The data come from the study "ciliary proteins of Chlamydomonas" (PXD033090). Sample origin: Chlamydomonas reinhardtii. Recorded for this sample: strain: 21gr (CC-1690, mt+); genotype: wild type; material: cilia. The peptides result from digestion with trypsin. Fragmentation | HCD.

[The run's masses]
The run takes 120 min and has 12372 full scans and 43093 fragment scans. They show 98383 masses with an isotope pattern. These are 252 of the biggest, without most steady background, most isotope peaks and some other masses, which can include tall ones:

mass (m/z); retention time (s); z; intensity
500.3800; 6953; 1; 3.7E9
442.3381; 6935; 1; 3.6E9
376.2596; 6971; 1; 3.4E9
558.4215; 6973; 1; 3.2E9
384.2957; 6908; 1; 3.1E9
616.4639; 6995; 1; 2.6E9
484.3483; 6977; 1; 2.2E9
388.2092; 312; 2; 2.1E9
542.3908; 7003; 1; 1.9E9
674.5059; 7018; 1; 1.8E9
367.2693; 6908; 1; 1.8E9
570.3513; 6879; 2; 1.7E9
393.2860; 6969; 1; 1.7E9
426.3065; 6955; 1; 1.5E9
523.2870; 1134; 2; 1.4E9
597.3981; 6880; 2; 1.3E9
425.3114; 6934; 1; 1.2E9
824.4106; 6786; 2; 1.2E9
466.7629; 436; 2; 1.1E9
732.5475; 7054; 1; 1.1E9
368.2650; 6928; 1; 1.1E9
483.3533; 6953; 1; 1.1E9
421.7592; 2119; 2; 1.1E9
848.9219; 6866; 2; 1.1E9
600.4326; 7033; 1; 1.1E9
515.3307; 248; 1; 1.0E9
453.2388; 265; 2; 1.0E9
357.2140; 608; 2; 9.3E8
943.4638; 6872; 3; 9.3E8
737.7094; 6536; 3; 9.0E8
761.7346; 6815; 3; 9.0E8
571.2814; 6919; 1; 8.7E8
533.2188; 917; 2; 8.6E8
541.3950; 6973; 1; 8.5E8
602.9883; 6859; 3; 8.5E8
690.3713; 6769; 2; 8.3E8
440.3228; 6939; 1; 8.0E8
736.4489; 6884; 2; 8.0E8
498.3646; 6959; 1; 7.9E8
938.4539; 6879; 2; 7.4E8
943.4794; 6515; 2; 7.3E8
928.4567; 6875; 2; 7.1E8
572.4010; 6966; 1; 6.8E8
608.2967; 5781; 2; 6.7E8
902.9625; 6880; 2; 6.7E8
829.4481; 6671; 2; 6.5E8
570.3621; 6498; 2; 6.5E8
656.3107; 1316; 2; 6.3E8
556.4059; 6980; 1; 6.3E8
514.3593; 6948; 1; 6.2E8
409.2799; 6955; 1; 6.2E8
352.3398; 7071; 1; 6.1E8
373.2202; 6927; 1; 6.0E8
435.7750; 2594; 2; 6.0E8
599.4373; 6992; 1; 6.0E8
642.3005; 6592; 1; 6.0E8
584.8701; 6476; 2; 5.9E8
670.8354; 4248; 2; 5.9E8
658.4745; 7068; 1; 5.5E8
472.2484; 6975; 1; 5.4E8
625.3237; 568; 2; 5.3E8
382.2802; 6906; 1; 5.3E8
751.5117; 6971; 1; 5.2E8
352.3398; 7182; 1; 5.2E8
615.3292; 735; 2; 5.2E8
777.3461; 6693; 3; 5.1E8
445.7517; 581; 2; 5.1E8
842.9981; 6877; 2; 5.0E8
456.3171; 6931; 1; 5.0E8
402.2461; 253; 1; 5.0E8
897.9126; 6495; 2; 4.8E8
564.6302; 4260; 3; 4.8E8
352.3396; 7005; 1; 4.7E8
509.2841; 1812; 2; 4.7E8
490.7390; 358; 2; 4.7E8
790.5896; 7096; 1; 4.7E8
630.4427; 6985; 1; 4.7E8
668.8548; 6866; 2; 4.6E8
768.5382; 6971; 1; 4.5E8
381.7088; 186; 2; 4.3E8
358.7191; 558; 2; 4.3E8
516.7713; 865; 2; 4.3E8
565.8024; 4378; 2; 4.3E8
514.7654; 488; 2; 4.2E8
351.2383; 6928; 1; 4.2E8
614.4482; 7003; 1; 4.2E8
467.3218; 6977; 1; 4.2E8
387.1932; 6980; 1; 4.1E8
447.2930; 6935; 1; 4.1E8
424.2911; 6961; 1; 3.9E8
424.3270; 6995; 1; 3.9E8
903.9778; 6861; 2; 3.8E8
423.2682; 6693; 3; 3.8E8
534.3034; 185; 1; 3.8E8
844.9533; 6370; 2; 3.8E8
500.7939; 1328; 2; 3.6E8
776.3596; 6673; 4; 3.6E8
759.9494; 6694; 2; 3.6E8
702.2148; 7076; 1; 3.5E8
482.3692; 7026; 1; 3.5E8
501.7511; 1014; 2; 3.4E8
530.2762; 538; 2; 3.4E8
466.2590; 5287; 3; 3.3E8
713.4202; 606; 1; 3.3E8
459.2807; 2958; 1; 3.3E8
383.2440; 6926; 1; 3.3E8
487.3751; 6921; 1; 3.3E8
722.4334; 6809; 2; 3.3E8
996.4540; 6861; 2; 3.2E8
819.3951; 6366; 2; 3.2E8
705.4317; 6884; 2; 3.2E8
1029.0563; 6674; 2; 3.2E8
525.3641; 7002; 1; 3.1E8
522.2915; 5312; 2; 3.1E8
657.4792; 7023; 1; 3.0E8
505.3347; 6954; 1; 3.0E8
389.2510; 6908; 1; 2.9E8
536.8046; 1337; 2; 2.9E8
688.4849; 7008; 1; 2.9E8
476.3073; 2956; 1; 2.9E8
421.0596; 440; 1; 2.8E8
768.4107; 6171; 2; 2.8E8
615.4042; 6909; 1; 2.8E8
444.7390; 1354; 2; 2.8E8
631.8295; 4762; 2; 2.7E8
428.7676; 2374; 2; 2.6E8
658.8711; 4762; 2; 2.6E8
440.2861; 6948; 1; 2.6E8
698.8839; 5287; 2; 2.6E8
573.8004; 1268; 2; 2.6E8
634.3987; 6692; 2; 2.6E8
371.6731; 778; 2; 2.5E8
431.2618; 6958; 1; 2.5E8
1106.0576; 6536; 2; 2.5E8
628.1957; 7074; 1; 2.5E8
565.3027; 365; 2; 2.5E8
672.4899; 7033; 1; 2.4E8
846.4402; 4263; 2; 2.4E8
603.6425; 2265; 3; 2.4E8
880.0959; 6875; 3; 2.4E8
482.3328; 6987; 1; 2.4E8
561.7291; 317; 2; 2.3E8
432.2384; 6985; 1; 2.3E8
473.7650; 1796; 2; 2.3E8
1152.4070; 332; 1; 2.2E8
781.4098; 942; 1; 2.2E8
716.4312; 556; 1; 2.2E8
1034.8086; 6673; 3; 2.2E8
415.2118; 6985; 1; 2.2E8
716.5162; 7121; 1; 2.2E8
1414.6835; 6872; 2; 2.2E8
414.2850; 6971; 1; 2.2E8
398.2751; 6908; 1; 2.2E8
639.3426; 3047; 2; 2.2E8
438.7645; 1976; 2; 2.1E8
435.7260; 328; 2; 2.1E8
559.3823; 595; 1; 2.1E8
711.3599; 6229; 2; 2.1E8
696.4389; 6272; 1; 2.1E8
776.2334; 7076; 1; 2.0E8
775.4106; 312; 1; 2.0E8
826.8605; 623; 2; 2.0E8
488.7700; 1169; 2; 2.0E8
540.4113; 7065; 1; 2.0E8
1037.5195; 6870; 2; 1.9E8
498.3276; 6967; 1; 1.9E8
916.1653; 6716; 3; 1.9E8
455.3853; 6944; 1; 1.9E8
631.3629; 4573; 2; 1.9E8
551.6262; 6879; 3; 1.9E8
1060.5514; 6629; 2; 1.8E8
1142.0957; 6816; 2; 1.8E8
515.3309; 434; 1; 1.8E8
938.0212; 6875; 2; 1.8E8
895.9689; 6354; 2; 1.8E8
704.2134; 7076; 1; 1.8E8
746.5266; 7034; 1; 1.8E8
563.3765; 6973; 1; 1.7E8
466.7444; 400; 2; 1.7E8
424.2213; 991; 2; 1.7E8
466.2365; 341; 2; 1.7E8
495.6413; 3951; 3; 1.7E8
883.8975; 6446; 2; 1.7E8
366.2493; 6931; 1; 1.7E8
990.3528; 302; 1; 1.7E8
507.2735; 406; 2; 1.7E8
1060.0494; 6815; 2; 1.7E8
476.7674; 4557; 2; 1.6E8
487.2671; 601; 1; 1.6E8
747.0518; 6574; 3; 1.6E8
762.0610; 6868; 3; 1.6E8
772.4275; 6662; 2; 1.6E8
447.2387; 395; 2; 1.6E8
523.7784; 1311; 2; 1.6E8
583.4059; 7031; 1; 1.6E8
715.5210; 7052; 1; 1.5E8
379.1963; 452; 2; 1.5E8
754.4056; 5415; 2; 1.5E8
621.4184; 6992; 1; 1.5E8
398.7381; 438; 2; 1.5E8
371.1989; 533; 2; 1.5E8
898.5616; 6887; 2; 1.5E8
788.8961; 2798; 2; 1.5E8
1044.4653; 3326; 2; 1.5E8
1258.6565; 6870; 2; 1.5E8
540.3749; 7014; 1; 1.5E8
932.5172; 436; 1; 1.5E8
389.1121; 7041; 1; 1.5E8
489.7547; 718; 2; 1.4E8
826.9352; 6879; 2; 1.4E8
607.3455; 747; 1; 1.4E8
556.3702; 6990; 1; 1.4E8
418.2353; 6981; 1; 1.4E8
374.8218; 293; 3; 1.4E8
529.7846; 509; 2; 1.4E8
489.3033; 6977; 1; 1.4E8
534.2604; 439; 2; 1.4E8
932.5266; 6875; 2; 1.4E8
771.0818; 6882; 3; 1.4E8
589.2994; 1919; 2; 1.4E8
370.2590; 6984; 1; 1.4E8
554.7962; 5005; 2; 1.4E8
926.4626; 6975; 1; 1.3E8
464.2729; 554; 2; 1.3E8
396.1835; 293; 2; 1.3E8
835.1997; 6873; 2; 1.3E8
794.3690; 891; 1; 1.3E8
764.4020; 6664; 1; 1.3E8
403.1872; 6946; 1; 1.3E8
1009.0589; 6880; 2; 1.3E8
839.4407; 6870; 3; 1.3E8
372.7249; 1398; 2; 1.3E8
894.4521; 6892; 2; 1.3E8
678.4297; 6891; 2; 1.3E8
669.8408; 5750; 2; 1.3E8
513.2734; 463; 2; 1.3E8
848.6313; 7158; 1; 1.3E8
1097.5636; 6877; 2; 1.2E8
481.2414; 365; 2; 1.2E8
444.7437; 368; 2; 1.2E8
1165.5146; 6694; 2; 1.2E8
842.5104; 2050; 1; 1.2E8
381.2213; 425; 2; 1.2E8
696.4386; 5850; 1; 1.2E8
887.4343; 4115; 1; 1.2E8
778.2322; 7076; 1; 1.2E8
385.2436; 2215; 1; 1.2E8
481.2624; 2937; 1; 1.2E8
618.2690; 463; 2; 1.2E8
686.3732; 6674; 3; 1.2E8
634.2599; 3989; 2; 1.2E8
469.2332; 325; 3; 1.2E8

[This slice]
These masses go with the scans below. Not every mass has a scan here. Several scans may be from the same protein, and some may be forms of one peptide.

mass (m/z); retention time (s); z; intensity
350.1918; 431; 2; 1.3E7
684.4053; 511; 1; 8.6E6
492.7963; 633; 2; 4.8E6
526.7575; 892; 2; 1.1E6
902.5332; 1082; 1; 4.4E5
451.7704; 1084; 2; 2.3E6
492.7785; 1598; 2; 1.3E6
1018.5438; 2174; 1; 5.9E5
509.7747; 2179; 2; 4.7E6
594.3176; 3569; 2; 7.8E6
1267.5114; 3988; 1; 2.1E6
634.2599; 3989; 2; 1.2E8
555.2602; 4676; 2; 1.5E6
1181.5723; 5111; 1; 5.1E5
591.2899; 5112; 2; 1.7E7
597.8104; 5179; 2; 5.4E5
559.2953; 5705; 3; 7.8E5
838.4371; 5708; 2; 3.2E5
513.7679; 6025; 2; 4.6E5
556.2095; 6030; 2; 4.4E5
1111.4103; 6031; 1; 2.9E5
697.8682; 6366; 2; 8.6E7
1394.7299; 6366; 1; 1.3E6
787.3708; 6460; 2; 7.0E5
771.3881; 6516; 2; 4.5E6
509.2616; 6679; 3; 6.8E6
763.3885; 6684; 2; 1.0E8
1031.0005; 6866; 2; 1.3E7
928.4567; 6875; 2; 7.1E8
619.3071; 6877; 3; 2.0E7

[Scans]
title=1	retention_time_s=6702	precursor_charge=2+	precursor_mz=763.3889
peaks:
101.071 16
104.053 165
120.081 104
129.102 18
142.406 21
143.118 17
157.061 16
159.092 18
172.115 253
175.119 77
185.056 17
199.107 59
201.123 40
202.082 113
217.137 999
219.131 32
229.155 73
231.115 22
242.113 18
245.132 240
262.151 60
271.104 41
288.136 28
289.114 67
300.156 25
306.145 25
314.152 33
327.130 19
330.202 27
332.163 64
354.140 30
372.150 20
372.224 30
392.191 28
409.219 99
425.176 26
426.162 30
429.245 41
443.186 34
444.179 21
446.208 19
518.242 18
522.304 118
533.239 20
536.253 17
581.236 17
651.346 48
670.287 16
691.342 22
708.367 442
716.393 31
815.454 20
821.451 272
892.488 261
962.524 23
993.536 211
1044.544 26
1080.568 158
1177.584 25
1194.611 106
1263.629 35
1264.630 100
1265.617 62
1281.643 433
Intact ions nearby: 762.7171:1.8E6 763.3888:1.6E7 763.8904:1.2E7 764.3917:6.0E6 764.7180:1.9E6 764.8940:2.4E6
What each peak is: immonium M = 104.053, immonium F = 120.081, y1 = 175.119, IS internal = 201.123, SN internal = 202.082, a2 = 217.137, b2 = 245.132, y2 = 262.151, SNS-H2O internal = 271.104, SNS internal = 289.114, IGE internal = 300.156, b3-H2O = 314.152, b3 = 332.163, y3-NH3 = 392.191, y3 = 409.219, b4 = 446.208, y4 = 522.304, b5 = 533.239, y5 = 651.346, y6-NH3 = 691.342, y6 = 708.367, y7 = 821.451, y8 = 892.488, y9 = 993.536, y10 = 1080.568, y11-NH3 = 1177.584, y11 = 1194.611, y12-H2O = 1263.629, b12 = 1264.630, y12 = 1281.643
Peptide: MISNSTAIGEIFSR
Probability: 0.99

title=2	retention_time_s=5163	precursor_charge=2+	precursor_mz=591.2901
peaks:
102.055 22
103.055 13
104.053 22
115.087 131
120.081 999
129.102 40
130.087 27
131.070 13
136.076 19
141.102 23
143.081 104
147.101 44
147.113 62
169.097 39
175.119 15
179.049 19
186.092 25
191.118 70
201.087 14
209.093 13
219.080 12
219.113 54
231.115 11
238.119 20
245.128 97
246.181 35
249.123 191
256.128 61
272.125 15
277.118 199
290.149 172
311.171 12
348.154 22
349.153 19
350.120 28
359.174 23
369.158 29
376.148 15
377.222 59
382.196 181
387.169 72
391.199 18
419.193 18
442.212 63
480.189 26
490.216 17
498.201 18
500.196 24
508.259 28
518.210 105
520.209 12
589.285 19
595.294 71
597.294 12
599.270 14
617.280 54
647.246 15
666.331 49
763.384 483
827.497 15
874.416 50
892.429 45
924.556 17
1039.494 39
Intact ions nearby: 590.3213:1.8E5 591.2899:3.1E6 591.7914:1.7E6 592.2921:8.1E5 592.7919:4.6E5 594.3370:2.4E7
What each peak is: immonium E = 102.055, immonium M = 104.053, a2 = 115.087, immonium F = 120.081, y1-H2O = 129.102, y1-NH3 = 130.087, PA-CO internal = 141.102, b2 = 143.081, y1 = 147.113, PA internal = 169.097, AF-CO internal = 191.118, SM internal = 219.080, AF internal = 219.113, MV internal = 231.115, PAS-H2O internal = 238.119, y2 = 246.181, FE-CO internal = 249.123, PAS internal = 256.128, FE internal = 277.118, b3 = 290.149, AFE internal = 348.154, SMM internal = 350.120, y3 = 377.222, y7^2+ = 382.196, PASM internal = 387.169, a4 = 391.199, b4 = 419.193, y4 = 508.259, PASMM internal = 518.210, y5 = 595.294, PASMMV internal = 617.280, y6 = 666.331, y7 = 763.384, y8-H2O = 874.416, y8 = 892.429, y9 = 1039.494
Peptide: AAFEPASMMVK
Probability: 0.99

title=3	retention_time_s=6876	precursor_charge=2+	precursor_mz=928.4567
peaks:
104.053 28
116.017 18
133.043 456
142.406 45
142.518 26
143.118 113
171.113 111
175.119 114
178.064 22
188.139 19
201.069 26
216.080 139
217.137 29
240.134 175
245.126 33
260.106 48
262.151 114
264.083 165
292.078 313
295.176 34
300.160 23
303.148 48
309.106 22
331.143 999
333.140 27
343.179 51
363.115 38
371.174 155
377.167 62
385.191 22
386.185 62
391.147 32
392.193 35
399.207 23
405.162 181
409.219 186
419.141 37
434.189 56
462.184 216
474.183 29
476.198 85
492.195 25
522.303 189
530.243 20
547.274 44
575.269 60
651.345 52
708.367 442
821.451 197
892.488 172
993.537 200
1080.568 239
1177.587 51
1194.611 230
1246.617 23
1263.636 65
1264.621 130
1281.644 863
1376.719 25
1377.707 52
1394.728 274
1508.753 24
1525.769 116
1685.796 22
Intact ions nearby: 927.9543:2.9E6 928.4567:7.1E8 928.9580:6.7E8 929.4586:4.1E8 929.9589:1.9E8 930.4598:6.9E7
Relative to scan 1, the neutral mass is about 330.14 Da heavier. Shared peaks include scan 1's y5, y6, y7, y8, y9, y10, y11 and y12. Shifted by that mass: that scan's b2 to 575.269 (b5 here).
What each peak is: immonium M = 104.053, immonium C(cam) = 133.043, a2 = 143.118, b2 = 171.113, y1 = 175.119, y2-NH3 = 245.126, VC[Carbamidomethyl] internal = 260.106, y2 = 262.151, C[Carbamidomethyl]M-CO internal = 264.083, C[Carbamidomethyl]M internal = 292.078, a3 = 303.148, b3 = 331.143, VC[Carbamidomethyl]M internal = 391.147, y3-NH3 = 392.193, C[Carbamidomethyl]MI internal = 405.162, y3 = 409.219, a4 = 434.189, b4 = 462.184, C[Carbamidomethyl]MIS internal = 492.195, y4 = 522.303, a5 = 547.274, b5 = 575.269, y5 = 651.345, y6 = 708.367, y7 = 821.451, y8 = 892.488, y9 = 993.537, y10 = 1080.568, y11-NH3 = 1177.587, y11 = 1194.611, y12-H2O = 1263.636, y12-NH3 = 1264.621, y12 = 1281.644, y13-H2O = 1376.719, y13-NH3 = 1377.707, y13 = 1394.728, y14-NH3 = 1508.753, y14 = 1525.769, y15 = 1685.796
Peptide: AVC[Carbamidomethyl]MISNSTAIGEIFSR
Probability: 0.99

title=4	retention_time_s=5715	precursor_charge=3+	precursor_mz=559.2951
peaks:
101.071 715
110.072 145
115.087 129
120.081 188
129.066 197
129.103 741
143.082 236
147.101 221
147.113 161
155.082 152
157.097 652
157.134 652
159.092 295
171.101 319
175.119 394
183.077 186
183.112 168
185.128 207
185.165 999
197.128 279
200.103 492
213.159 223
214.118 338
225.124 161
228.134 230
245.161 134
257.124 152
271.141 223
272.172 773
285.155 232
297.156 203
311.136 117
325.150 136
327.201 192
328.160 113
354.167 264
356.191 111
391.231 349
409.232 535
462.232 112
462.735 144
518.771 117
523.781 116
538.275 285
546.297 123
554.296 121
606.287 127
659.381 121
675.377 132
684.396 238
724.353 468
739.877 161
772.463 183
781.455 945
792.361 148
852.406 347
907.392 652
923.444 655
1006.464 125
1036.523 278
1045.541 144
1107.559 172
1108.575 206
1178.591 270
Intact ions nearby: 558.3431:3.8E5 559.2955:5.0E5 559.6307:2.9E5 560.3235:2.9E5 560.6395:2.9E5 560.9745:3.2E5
What each peak is: immonium Q = 101.071, immonium H = 110.072, a2 = 129.103, b2 = 157.097, immonium W = 159.092, y1 = 175.119, AAA internal = 214.118, b3 = 228.134, GAQ internal = 257.124, AQA internal = 271.141, y2 = 272.172, AAAA internal = 285.155, AAAL internal = 327.201, GAQA internal = 328.160, y5-NH3^2+ = 354.167, b4 = 356.191, y3 = 409.232, y7^2+ = 462.232, y8^2+ = 518.771, y4 = 538.275, y9^2+ = 554.296, y5 = 724.353, y6 = 852.406, y7 = 923.444, y8 = 1036.523, y9 = 1107.559, y10 = 1178.591
Peptide: VGAQAAAALAQWEHPR
Probability: 0.99

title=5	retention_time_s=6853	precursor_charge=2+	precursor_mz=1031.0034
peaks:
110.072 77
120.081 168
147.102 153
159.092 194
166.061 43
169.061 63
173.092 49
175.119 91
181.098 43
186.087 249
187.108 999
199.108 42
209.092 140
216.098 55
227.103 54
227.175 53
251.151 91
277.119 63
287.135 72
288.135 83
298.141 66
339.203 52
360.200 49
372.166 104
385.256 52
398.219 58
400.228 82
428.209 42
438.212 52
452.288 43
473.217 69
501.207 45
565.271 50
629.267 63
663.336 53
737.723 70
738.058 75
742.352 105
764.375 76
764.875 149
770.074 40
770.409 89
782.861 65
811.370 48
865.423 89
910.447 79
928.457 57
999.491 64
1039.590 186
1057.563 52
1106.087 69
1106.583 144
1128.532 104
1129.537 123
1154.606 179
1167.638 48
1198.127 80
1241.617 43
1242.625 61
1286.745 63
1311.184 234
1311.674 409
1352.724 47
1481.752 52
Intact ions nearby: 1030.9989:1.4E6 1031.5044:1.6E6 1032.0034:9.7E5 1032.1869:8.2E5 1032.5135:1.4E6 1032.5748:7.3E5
What each peak is: immonium H = 110.072, immonium F = 120.081, y2 = 187.108, TNA internal = 287.135, y3-H2O = 298.141, b3 = 372.166, a4 = 473.217, b4 = 501.207, b5 = 629.267, b6 = 742.352, b14^2+ = 764.375, b7-H2O = 811.370, b8-H2O = 910.447, b8 = 928.457, b9 = 999.491, b10 = 1128.532, b10 13C = 1129.537, b11 = 1241.617, b11 13C = 1242.625
Peptide: AYHEQLSVAEITNAAFEPA
Probability: 0.99

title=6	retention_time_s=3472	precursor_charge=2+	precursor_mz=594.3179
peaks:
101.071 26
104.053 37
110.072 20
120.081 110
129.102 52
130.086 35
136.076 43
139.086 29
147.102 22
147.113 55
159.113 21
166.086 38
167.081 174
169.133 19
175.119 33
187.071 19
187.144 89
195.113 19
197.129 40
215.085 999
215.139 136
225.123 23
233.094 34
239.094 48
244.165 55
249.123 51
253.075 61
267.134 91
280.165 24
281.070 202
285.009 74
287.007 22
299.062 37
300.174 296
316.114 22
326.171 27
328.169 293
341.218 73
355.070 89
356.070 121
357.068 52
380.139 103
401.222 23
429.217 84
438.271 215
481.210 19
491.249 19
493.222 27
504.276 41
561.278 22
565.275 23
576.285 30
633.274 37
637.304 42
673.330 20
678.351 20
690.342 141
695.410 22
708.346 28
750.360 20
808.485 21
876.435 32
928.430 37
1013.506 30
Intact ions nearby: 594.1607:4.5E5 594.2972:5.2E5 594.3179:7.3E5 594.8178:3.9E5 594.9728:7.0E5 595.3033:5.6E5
What each peak is: immonium Q = 101.071, immonium F = 120.081, y1-H2O = 129.102, y1-NH3 = 130.086, immonium Y = 136.076, y1 = 147.113, b4 = 561.278, b5-H2O = 690.342, b5 = 708.346, b7 = 928.430, y8-H2O = 1013.506
Peptide: RFQEFYGLK
Probability: 0.60

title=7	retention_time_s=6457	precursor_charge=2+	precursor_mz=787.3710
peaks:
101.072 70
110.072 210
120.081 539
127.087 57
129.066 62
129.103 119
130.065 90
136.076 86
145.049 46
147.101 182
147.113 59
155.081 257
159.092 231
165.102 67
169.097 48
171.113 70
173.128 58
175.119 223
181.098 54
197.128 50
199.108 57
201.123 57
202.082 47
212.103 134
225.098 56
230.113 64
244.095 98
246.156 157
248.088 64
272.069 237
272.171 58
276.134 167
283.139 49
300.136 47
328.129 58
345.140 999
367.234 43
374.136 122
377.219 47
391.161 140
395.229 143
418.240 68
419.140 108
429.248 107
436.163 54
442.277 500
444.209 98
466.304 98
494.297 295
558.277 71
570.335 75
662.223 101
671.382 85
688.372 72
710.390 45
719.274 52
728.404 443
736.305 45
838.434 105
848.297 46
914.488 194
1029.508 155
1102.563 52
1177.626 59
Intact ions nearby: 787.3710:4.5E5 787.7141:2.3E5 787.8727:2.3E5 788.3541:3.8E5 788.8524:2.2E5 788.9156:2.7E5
What each peak is: immonium Q = 101.072, immonium Y = 136.076, y3 = 248.088, y4 = 345.140, y5 = 444.209, b6 = 736.305, y9 = 838.434
Peptide: C[Carbamidomethyl]GINYQPPTVVPGGD
Probability: 0.50
Competing matches: SGGGGPETERDREAR (prob. 0.05)

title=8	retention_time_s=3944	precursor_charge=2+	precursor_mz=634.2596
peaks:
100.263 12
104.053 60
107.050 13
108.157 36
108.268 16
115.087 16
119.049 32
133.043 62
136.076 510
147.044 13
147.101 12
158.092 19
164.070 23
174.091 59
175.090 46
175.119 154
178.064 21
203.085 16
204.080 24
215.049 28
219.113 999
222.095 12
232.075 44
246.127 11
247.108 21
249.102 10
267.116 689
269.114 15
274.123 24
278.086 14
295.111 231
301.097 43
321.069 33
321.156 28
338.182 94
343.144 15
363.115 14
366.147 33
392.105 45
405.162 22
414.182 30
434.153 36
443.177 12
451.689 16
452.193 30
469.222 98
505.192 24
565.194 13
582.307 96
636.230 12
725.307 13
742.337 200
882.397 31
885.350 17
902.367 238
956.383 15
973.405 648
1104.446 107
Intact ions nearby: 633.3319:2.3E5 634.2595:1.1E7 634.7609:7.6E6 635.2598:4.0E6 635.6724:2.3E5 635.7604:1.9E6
What each peak is: immonium M = 104.053, immonium C(cam) = 133.043, immonium Y = 136.076, y1-NH3 = 158.092, MA-CO internal = 175.090, y1 = 175.119, MA internal = 203.085, AC[Carbamidomethyl]-CO internal = 204.080, AC[Carbamidomethyl] internal = 232.075, C[Carbamidomethyl]L-CO internal = 246.127, a2 = 267.116, C[Carbamidomethyl]L internal = 274.123, b2 = 295.111, C[Carbamidomethyl]C[Carbamidomethyl] internal = 321.069, y2-NH3 = 321.156, y2 = 338.182, MAC[Carbamidomethyl] internal = 363.115, b3 = 366.147, AC[Carbamidomethyl]C[Carbamidomethyl] internal = 392.105, C[Carbamidomethyl]LM internal = 405.162, C[Carbamidomethyl]C[Carbamidomethyl]L internal = 434.153, y6-NH3^2+ = 443.177, y6^2+ = 451.689, y3-NH3 = 452.193, y3 = 469.222, AC[Carbamidomethyl]C[Carbamidomethyl]L internal = 505.192, C[Carbamidomethyl]C[Carbamidomethyl]LM internal = 565.194, y4 = 582.307, y5-NH3 = 725.307, y5 = 742.337, y6 = 902.367, y7-NH3 = 956.383, y7 = 973.405, y8 = 1104.446
Peptide: YMAC[Carbamidomethyl]C[Carbamidomethyl]LMYR
Probability: 0.99

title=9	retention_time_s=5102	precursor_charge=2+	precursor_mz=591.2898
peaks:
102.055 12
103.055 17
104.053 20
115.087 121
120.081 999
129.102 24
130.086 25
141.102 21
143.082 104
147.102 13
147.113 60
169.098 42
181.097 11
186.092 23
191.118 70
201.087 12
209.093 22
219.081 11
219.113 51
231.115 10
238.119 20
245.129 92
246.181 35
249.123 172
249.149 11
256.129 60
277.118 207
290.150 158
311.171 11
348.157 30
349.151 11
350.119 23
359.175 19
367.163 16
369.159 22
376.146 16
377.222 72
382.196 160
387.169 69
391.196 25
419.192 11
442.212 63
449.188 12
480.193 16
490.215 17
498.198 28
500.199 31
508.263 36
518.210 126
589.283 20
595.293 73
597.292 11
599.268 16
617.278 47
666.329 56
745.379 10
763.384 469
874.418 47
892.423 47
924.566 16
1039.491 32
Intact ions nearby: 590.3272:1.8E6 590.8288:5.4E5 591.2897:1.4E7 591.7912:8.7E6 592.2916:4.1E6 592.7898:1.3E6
The same precursor as scan 2. Recurring here: scan 2's y3, y4, y5, y6, y7, y7^2+, y8 and y9.
What each peak is: immonium E = 102.055, immonium M = 104.053, a2 = 115.087, immonium F = 120.081, y1-H2O = 129.102, y1-NH3 = 130.086, PA-CO internal = 141.102, b2 = 143.082, y1 = 147.113, PA internal = 169.098, AF-CO internal = 191.118, SM internal = 219.081, AF internal = 219.113, MV internal = 231.115, PAS-H2O internal = 238.119, y2 = 246.181, FE-CO internal = 249.123, PAS internal = 256.129, FE internal = 277.118, b3 = 290.150, AFE internal = 348.157, SMM internal = 350.119, y3 = 377.222, y7^2+ = 382.196, PASM internal = 387.169, a4 = 391.196, b4 = 419.192, SMMV internal = 449.188, y4 = 508.263, PASMM internal = 518.210, y5 = 595.293, PASMMV internal = 617.278, y6 = 666.329, y7-H2O = 745.379, y7 = 763.384, y8-H2O = 874.418, y8 = 892.423, y9 = 1039.491
Peptide: AAFEPASMMVK
Probability: 0.99

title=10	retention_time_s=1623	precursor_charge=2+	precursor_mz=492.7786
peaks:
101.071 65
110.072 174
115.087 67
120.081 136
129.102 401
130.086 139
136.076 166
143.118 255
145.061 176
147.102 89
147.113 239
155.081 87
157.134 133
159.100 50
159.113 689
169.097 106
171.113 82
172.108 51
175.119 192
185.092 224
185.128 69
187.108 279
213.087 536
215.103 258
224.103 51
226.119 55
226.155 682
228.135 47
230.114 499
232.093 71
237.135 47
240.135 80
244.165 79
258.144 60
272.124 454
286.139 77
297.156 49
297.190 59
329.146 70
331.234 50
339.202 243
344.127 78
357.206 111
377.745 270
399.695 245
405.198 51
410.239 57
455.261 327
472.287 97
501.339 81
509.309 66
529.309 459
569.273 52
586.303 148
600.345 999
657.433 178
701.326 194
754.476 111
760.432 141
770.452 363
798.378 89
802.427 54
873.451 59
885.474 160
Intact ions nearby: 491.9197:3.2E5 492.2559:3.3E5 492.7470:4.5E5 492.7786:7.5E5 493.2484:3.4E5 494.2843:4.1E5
What each peak is: y1 = 175.119, a2 = 187.108, b2 = 215.103, AGP internal = 226.119, b3 = 272.124, DGI internal = 286.139, IAGP internal = 339.202, y4-NH3 = 455.261, y4 = 472.287, y5 = 529.309, y6 = 600.345, y8 = 770.452, y9 = 885.474
Peptide: VDGIAGPVTR
Probability: 0.99

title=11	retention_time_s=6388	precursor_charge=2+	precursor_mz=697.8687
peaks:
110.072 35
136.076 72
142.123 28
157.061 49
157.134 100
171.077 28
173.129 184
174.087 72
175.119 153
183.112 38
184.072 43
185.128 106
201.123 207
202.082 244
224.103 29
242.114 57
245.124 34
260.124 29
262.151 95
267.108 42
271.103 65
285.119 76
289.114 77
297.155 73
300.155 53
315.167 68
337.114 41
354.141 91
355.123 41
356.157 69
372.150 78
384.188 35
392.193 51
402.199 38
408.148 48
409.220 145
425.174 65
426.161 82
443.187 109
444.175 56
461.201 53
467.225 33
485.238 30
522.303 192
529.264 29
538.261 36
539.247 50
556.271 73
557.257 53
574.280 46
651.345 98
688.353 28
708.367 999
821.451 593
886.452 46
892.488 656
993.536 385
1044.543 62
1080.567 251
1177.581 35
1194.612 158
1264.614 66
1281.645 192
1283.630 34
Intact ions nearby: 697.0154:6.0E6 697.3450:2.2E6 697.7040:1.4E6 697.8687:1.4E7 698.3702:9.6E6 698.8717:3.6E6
Compared with scan 1, this peptide measures about 131.04 Da lighter. Shared peaks include that scan's y5, y6, y7, y8, y9, y10, y11 and y12. Shifted by that mass: scan 1's b3 to 201.123 (b2 here), b4 to 315.167 (b3 here), b5 to 402.199 (b4 here).
What each peak is: AI-CO internal = 157.134, a2 = 173.129, SN-CO internal = 174.087, y1 = 175.119, b2-H2O = 183.112, SN-H2O internal = 184.072, AI internal = 185.128, b2 = 201.123, SN internal = 202.082, STA-H2O internal = 242.114, y2-NH3 = 245.124, STA internal = 260.124, y2 = 262.151, SNS-H2O internal = 271.103, SNS internal = 289.114, b3-H2O = 297.155, IGE internal = 300.155, b3 = 315.167, b4-H2O = 384.188, y3-NH3 = 392.193, b4 = 402.199, y3 = 409.220, b5-H2O = 485.238, y4 = 522.303, b6-H2O = 556.271, b6-NH3 = 557.257, b6 = 574.280, y5 = 651.345, y6 = 708.367, y7 = 821.451, y8 = 892.488, y9 = 993.536, y10 = 1080.567, y11-NH3 = 1177.581, y11 = 1194.612, y12-NH3 = 1264.614, y12 = 1281.645
Peptide: ISNSTAIGEIFSR
Probability: 0.99

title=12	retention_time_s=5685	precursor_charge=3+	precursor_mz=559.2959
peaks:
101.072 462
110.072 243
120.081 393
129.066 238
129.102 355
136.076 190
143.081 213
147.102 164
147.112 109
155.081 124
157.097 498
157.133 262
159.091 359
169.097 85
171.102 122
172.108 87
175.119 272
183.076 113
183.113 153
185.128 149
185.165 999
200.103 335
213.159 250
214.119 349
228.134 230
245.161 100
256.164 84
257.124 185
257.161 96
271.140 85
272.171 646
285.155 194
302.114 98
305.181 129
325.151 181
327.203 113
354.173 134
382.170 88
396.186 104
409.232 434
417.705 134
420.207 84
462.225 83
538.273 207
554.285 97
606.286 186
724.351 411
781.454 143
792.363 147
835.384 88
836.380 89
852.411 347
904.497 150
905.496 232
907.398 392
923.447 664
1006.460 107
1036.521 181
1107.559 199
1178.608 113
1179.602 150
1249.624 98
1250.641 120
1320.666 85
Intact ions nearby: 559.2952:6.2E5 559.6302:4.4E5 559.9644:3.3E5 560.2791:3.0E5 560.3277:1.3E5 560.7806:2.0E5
The same precursor as scan 4. The peaks in common include scan 4's y5, y6, y7, y7^2+, y8, y9, y9^2+ and y10.
What each peak is: immonium Q = 101.072, immonium H = 110.072, GA internal = 129.066, a2 = 129.102, AA internal = 143.081, b2 = 157.097, AL-CO internal = 157.133, immonium W = 159.091, AQ-CO internal = 172.108, y1 = 175.119, AL internal = 185.128, AQ internal = 200.103, AAA internal = 214.119, b3 = 228.134, AAL internal = 256.164, GAQ internal = 257.124, AQA internal = 271.140, y2 = 272.171, AAAA internal = 285.155, AAAL internal = 327.203, y3 = 409.232, y6-H2O^2+ = 417.705, y7^2+ = 462.225, y4 = 538.273, y9^2+ = 554.285, y5 = 724.351, y6-NH3 = 835.384, y6-NH3 13C = 836.380, y6 = 852.411, y7 = 923.447, y8 = 1036.521, y9 = 1107.559, y10 = 1178.608, y10 13C = 1179.602, y12 = 1320.666
Peptide: VGAQAAAALAQWEHPR
Probability: 0.99

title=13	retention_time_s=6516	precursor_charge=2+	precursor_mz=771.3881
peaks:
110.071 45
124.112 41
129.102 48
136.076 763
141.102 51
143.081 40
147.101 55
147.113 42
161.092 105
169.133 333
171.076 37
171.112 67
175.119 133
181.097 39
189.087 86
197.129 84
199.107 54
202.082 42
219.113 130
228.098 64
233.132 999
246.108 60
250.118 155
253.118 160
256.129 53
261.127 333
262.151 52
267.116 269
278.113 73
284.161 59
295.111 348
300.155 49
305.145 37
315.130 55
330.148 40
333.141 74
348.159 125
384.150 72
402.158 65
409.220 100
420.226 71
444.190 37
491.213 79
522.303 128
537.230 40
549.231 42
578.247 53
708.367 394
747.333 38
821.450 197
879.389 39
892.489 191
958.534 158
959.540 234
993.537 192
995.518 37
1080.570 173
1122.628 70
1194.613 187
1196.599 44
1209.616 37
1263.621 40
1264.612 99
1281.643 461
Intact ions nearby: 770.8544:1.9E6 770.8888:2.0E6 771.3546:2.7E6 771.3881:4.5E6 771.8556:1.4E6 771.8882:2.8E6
Compared with scan 1, this peptide measures about 16.00 Da heavier. The peaks in common include scan 1's y4, y6, y7, y8, y9, y10, y11 and y12. Shifted by that mass: that scan's b2 to 261.127, b3 to 348.159, b5 to 549.231.
What each peak is: ST-CO internal = 161.092, ST-H2O internal = 171.076, IG internal = 171.112, y1 = 175.119, ST internal = 189.087, b2-CH4SO = 197.129, SN internal = 202.082, a2 = 233.132, b2 = 261.127, y2 = 262.151, b3-CH4SO = 284.161, IGE internal = 300.155, b3-H2O = 330.148, b3 = 348.159, y3 = 409.220, b4-H2O = 444.190, y4 = 522.303, b5 = 549.231, y6 = 708.367, y7 = 821.450, y8 = 892.489, y9 = 993.537, y10 = 1080.570, y11 = 1194.613, y12-NH3 = 1264.612, y12 = 1281.643
Peptide: M[Oxidation]ISNSTAIGEIFSR
Probability: 0.99

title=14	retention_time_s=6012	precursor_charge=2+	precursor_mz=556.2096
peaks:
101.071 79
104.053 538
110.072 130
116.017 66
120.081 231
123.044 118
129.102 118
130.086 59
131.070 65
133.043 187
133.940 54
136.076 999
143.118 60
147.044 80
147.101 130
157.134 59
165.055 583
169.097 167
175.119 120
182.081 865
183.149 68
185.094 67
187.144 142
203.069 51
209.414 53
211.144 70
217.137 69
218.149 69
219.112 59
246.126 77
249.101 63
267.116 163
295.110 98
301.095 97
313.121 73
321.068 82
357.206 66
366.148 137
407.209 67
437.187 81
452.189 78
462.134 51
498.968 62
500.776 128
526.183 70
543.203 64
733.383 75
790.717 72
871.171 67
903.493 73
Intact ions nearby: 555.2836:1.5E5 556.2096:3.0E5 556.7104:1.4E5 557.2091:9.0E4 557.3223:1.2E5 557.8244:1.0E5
Compared with scan 8, the neutral mass is about 156.10 Da lighter. Shared peaks include scan 8's b2 and b3. Moved by the same mass: scan 8's y2 to 182.081 (y1 here), y3 to 313.121 (y2 here).
What each peak is: immonium M = 104.053, immonium C(cam) = 133.043, immonium Y = 136.076, y1 = 182.081, a2 = 267.116, b2 = 295.110, y2 = 313.121, C[Carbamidomethyl]C[Carbamidomethyl] internal = 321.068, b3 = 366.148, b4 = 526.183
Peptide: YMAC[Carbamidomethyl]C[Carbamidomethyl]LMY
Probability: 0.98

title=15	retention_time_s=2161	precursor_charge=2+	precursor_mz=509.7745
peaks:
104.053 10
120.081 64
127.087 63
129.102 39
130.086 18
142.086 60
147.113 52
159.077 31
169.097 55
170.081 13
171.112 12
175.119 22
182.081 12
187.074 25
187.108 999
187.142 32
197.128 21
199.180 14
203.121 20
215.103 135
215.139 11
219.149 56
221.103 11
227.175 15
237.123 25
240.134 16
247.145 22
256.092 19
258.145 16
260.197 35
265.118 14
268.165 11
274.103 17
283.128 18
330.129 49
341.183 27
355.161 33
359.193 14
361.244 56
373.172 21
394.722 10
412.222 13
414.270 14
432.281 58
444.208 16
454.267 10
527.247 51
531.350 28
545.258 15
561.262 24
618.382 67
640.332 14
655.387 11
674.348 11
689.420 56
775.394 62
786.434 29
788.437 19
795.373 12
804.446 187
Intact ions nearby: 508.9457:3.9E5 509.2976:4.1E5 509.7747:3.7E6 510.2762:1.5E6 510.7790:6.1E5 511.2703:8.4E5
What each peak is: y1-H2O = 129.102, y1-NH3 = 130.086, y1 = 147.113, AS internal = 159.077, VA internal = 171.112, a2 = 187.108, TI-CO internal = 187.142, TI-H2O internal = 197.128, b2 = 215.103, TI internal = 215.139, ASV-H2O internal = 240.134, N[Deamidated]AS-H2O internal = 256.092, ASV internal = 258.145, y2 = 260.197, N[Deamidated]AS internal = 274.103, b3 = 330.129, SVAT internal = 359.193, y3 = 361.244, VN[Deamidated]AS internal = 373.172, y4-H2O = 414.270, y4 = 432.281, y5 = 531.350, y6 = 618.382, y7 = 689.420, y8-H2O = 786.434, y8 = 804.446
Peptide: DVN[Deamidated]ASVATIK
Probability: 0.99

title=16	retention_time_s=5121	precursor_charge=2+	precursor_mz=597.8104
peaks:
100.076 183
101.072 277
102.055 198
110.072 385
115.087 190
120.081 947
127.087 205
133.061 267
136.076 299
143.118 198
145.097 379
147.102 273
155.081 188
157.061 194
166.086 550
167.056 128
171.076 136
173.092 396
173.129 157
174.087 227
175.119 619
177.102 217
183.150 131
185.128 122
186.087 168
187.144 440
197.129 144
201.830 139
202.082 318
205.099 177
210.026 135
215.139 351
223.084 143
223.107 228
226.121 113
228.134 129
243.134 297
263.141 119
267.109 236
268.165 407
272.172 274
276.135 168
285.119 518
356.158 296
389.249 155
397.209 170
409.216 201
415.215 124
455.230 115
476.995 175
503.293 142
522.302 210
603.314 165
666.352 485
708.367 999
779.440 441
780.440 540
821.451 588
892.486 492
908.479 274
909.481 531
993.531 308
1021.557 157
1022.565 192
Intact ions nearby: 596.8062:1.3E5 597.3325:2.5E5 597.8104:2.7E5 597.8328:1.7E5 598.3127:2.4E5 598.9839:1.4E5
Against scan 11, this peptide measures about 200.12 Da lighter. Shared peaks include that scan's y1, y3, y4, y6, y7, y8 and y9. Moved by the same mass: that scan's b4 to 202.082 (b2 here).
What each peak is: immonium E = 102.055, immonium F = 120.081, a2 = 174.087, y1 = 175.119, b2 = 202.082, b3-H2O = 285.119, b4-H2O = 356.158, y3 = 409.216, y4 = 522.302, y6 = 708.367, y7 = 821.451, y8 = 892.486, y9 = 993.531
Peptide: NSTAIGEIFSR
Probability: 0.99

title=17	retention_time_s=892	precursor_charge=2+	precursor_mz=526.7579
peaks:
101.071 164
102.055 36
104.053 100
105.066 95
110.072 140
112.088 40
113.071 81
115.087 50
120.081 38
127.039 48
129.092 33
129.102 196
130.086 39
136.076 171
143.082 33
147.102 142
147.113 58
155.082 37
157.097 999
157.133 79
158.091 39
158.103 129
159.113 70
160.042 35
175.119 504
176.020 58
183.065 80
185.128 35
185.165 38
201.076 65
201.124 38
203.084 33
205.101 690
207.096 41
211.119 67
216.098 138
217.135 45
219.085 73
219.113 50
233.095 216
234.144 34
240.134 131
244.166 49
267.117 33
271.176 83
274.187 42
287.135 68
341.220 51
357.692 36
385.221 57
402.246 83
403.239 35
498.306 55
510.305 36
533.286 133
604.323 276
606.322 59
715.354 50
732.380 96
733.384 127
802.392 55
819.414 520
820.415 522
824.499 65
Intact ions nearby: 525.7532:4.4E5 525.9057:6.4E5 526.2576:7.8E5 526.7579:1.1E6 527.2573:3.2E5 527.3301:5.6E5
What each peak is: immonium Q = 101.071, immonium M = 104.053, immonium R-NH3 = 112.088, y1-NH3 = 158.091, y1 = 175.119, a2 = 205.101, b2 = 233.095, y2 = 274.187, SQA internal = 287.135, y3-NH3 = 385.221, y3 = 402.246, y4 = 533.286, y5 = 604.323, y6-NH3 = 715.354, y6 = 732.380, y6 13C = 733.384, y7-NH3 = 802.392, y7 = 819.414, y7 13C = 820.415
Peptide: TMSQAMQVR as its M+1 isotope
Probability: 0.99

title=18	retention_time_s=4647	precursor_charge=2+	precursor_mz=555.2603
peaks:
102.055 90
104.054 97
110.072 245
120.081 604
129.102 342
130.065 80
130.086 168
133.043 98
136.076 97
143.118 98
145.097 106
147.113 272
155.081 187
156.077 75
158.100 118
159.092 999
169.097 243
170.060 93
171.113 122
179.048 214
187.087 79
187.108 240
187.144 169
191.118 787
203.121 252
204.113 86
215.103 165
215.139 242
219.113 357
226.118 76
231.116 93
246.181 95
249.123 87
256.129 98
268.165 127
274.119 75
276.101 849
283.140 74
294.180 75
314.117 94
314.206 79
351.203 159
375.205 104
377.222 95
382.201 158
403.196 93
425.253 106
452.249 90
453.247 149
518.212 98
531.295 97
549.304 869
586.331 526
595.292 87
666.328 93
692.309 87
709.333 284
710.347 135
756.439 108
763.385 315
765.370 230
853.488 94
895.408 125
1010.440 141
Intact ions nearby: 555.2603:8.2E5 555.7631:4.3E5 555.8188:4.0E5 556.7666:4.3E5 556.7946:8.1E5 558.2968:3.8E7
What each peak is: immonium F = 120.081, y1-H2O = 129.102, y1-NH3 = 130.086, immonium C(cam) = 133.043, y1 = 147.113, immonium W = 159.092, a2 = 187.108, b2 = 215.103, PTG internal = 256.129, y2 = 294.180, y3 = 351.203, PTGF internal = 403.196, y4 = 452.249, y5-H2O = 531.295, y5 = 549.304, y6-NH3 = 692.309, y6 = 709.333, y7 = 895.408, y8 = 1010.440
Peptide: VDWC[Carbamidomethyl]PTGFK
Probability: 0.99

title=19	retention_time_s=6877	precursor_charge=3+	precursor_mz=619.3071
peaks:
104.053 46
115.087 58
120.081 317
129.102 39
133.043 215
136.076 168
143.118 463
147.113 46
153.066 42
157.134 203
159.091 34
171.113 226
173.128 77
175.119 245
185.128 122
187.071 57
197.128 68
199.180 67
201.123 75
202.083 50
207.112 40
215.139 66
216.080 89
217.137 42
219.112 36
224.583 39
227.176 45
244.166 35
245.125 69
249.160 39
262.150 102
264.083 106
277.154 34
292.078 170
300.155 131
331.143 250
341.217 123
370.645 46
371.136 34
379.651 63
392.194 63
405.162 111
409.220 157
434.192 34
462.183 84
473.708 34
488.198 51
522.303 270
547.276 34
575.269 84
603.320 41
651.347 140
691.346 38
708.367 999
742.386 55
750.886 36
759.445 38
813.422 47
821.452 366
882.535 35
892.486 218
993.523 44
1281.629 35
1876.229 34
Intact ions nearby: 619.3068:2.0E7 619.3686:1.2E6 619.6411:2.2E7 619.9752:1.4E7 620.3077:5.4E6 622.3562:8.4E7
The same neutral mass as scan 3, at another charge and at about the same time. Recurring here: that scan's y1, y2, y3, y4, y5, y6, y7 and y8.
What each peak is: immonium M = 104.053, immonium F = 120.081, immonium C(cam) = 133.043, a2 = 143.118, AI-CO internal = 157.134, b2 = 171.113, IS-CO internal = 173.128, y1 = 175.119, AI internal = 185.128, GE internal = 187.071, IS internal = 201.123, SN internal = 202.083, y2-NH3 = 245.125, y2 = 262.150, C[Carbamidomethyl]M-CO internal = 264.083, C[Carbamidomethyl]M internal = 292.078, IGE internal = 300.155, b3 = 331.143, y3-NH3 = 392.194, C[Carbamidomethyl]MI internal = 405.162, y3 = 409.220, a4 = 434.192, b4 = 462.183, y4 = 522.303, a5 = 547.276, b5 = 575.269, y5 = 651.347, y6-NH3 = 691.346, y6 = 708.367, y7 = 821.452, y8 = 892.486
Peptide: AVC[Carbamidomethyl]MISNSTAIGEIFSR
Probability: 0.99

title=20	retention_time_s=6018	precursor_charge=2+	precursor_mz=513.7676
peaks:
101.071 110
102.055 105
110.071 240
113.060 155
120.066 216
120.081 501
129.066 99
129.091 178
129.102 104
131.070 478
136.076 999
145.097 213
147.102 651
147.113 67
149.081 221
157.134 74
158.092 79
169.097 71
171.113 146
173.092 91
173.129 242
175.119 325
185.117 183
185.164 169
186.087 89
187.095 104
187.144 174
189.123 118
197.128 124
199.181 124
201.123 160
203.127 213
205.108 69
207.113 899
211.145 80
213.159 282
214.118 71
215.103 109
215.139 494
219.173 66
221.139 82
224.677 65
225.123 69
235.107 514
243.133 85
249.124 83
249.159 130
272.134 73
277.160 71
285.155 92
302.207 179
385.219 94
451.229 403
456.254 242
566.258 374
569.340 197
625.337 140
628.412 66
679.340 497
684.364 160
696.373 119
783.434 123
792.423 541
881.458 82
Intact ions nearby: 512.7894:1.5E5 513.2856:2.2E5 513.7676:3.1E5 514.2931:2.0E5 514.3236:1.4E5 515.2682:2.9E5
What each peak is: immonium E = 102.055, immonium F = 120.081, immonium Y = 136.076, y1-NH3 = 158.092, y1 = 175.119, a2 = 207.113, b2 = 235.107, y3 = 451.229, y4 = 566.258, y5 = 679.340, y6 = 792.423
Peptide: AYLLDFER
Probability: 0.99

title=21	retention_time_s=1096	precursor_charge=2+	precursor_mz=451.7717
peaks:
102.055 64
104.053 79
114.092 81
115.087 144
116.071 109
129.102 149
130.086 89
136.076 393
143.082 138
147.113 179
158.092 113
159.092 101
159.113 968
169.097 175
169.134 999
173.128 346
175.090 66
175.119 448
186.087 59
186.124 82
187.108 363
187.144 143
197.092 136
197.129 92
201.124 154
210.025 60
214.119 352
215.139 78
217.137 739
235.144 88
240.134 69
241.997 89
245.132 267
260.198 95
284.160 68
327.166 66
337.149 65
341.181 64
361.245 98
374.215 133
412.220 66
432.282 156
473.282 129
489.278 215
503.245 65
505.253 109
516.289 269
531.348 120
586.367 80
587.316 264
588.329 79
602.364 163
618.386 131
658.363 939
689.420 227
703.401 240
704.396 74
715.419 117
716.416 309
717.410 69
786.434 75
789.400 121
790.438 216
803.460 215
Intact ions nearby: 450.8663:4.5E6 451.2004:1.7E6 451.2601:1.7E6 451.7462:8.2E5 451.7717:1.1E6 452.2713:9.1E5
Compared with scan 15, this peptide measures about 116.01 Da lighter. Recurring here: that scan's y1, y2, y3, y4, y5, y6 and y7. Moved by the same mass: scan 15's b3 to 214.119 (b2 here).
What each peak is: y1-H2O = 129.102, y1-NH3 = 130.086, y1 = 147.113, a2 = 186.124, b2-NH3 = 197.092, b2 = 214.119, y2 = 260.198, y3 = 361.245, y4 = 432.282, y5 = 531.348, y6 = 618.386, y7 = 689.420, y8-NH3 = 786.434, y8 = 803.460
Peptide: VNASVATIK
Probability: 0.99

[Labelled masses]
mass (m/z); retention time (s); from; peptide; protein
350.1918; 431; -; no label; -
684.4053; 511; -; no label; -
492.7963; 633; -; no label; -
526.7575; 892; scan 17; TMSQAMQVR as its M+1 isotope; EF-hand domain-containing protein (A0A2K3CX80)
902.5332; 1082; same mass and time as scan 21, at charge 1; VNASVATIK; TUBA1 (or a close relative)
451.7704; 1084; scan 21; VNASVATIK; TUBA1 (or a close relative)
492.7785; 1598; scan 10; VDGIAGPVTR; EF-hand domain-containing protein (A0A2K3CX80)
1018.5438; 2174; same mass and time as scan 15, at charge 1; DVN[Deamidated]ASVATIK; TUBA1 (or a close relative)
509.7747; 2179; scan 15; DVN[Deamidated]ASVATIK; TUBA1 (or a close relative)
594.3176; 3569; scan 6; RFQEFYGLK (uncertain); EF-hand domain-containing protein (A0A2K3CX80), if the peptide is right
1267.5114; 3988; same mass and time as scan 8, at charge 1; YMAC[Carbamidomethyl]C[Carbamidomethyl]LMYR; TUBA1 (or a close relative)
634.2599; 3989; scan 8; YMAC[Carbamidomethyl]C[Carbamidomethyl]LMYR; TUBA1 (or a close relative)
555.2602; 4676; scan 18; VDWC[Carbamidomethyl]PTGFK; TUBA1 (or a close relative)
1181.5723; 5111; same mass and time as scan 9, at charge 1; AAFEPASMMVK; TUBA1 (or a close relative)
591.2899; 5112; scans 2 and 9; AAFEPASMMVK; TUBA1 (or a close relative)
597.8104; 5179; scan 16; NSTAIGEIFSR; TUBA1 (or a close relative)
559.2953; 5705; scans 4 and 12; VGAQAAAALAQWEHPR; EF-hand domain-containing protein (A0A2K3CX80)
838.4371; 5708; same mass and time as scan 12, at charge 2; VGAQAAAALAQWEHPR; EF-hand domain-containing protein (A0A2K3CX80)
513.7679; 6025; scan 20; AYLLDFER; EF-hand domain-containing protein (A0A2K3CX80)
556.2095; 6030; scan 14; YMAC[Carbamidomethyl]C[Carbamidomethyl]LMY; TUBA1 (or a close relative)
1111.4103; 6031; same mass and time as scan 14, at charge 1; YMAC[Carbamidomethyl]C[Carbamidomethyl]LMY; TUBA1 (or a close relative)
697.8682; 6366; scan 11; ISNSTAIGEIFSR; TUBA1 (or a close relative)
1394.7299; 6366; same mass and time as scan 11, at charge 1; ISNSTAIGEIFSR; TUBA1 (or a close relative)
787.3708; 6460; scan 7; C[Carbamidomethyl]GINYQPPTVVPGGD (only a guess); TUBA1, if the peptide is right
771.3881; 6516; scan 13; M[Oxidation]ISNSTAIGEIFSR; TUBA1 (or a close relative)
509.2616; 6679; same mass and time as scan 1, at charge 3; MISNSTAIGEIFSR; TUBA1 (or a close relative)
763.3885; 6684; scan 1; MISNSTAIGEIFSR; TUBA1 (or a close relative)
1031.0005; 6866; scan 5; AYHEQLSVAEITNAAFEPA; TUBA1 (or a close relative)
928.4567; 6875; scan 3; AVC[Carbamidomethyl]MISNSTAIGEIFSR; TUBA1 (or a close relative)
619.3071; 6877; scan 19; AVC[Carbamidomethyl]MISNSTAIGEIFSR; TUBA1 (or a close relative)

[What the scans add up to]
- Scans 1, 2, 3, 5, 8, 9, 11, 13, 14, 15, 16, 18, 19 and 21: 11 peptides of Tubulin alpha-1 chain (TUBA1, P09204). These scans cover residues 281-304, 312-320, 327-336, 344-352 and 374-390 of its 451 residues. Each could also come from a close relative. Scan 7 may belong here too.
- Scans 4, 10, 12, 17 and 20: 4 peptides of EF-hand domain-containing protein (CHLRE_14g609202v5, A0A2K3CX80). These scans cover residues 40-48, 114-121, 212-227 and 448-457 of its 715 residues. Scan 6 may belong here too.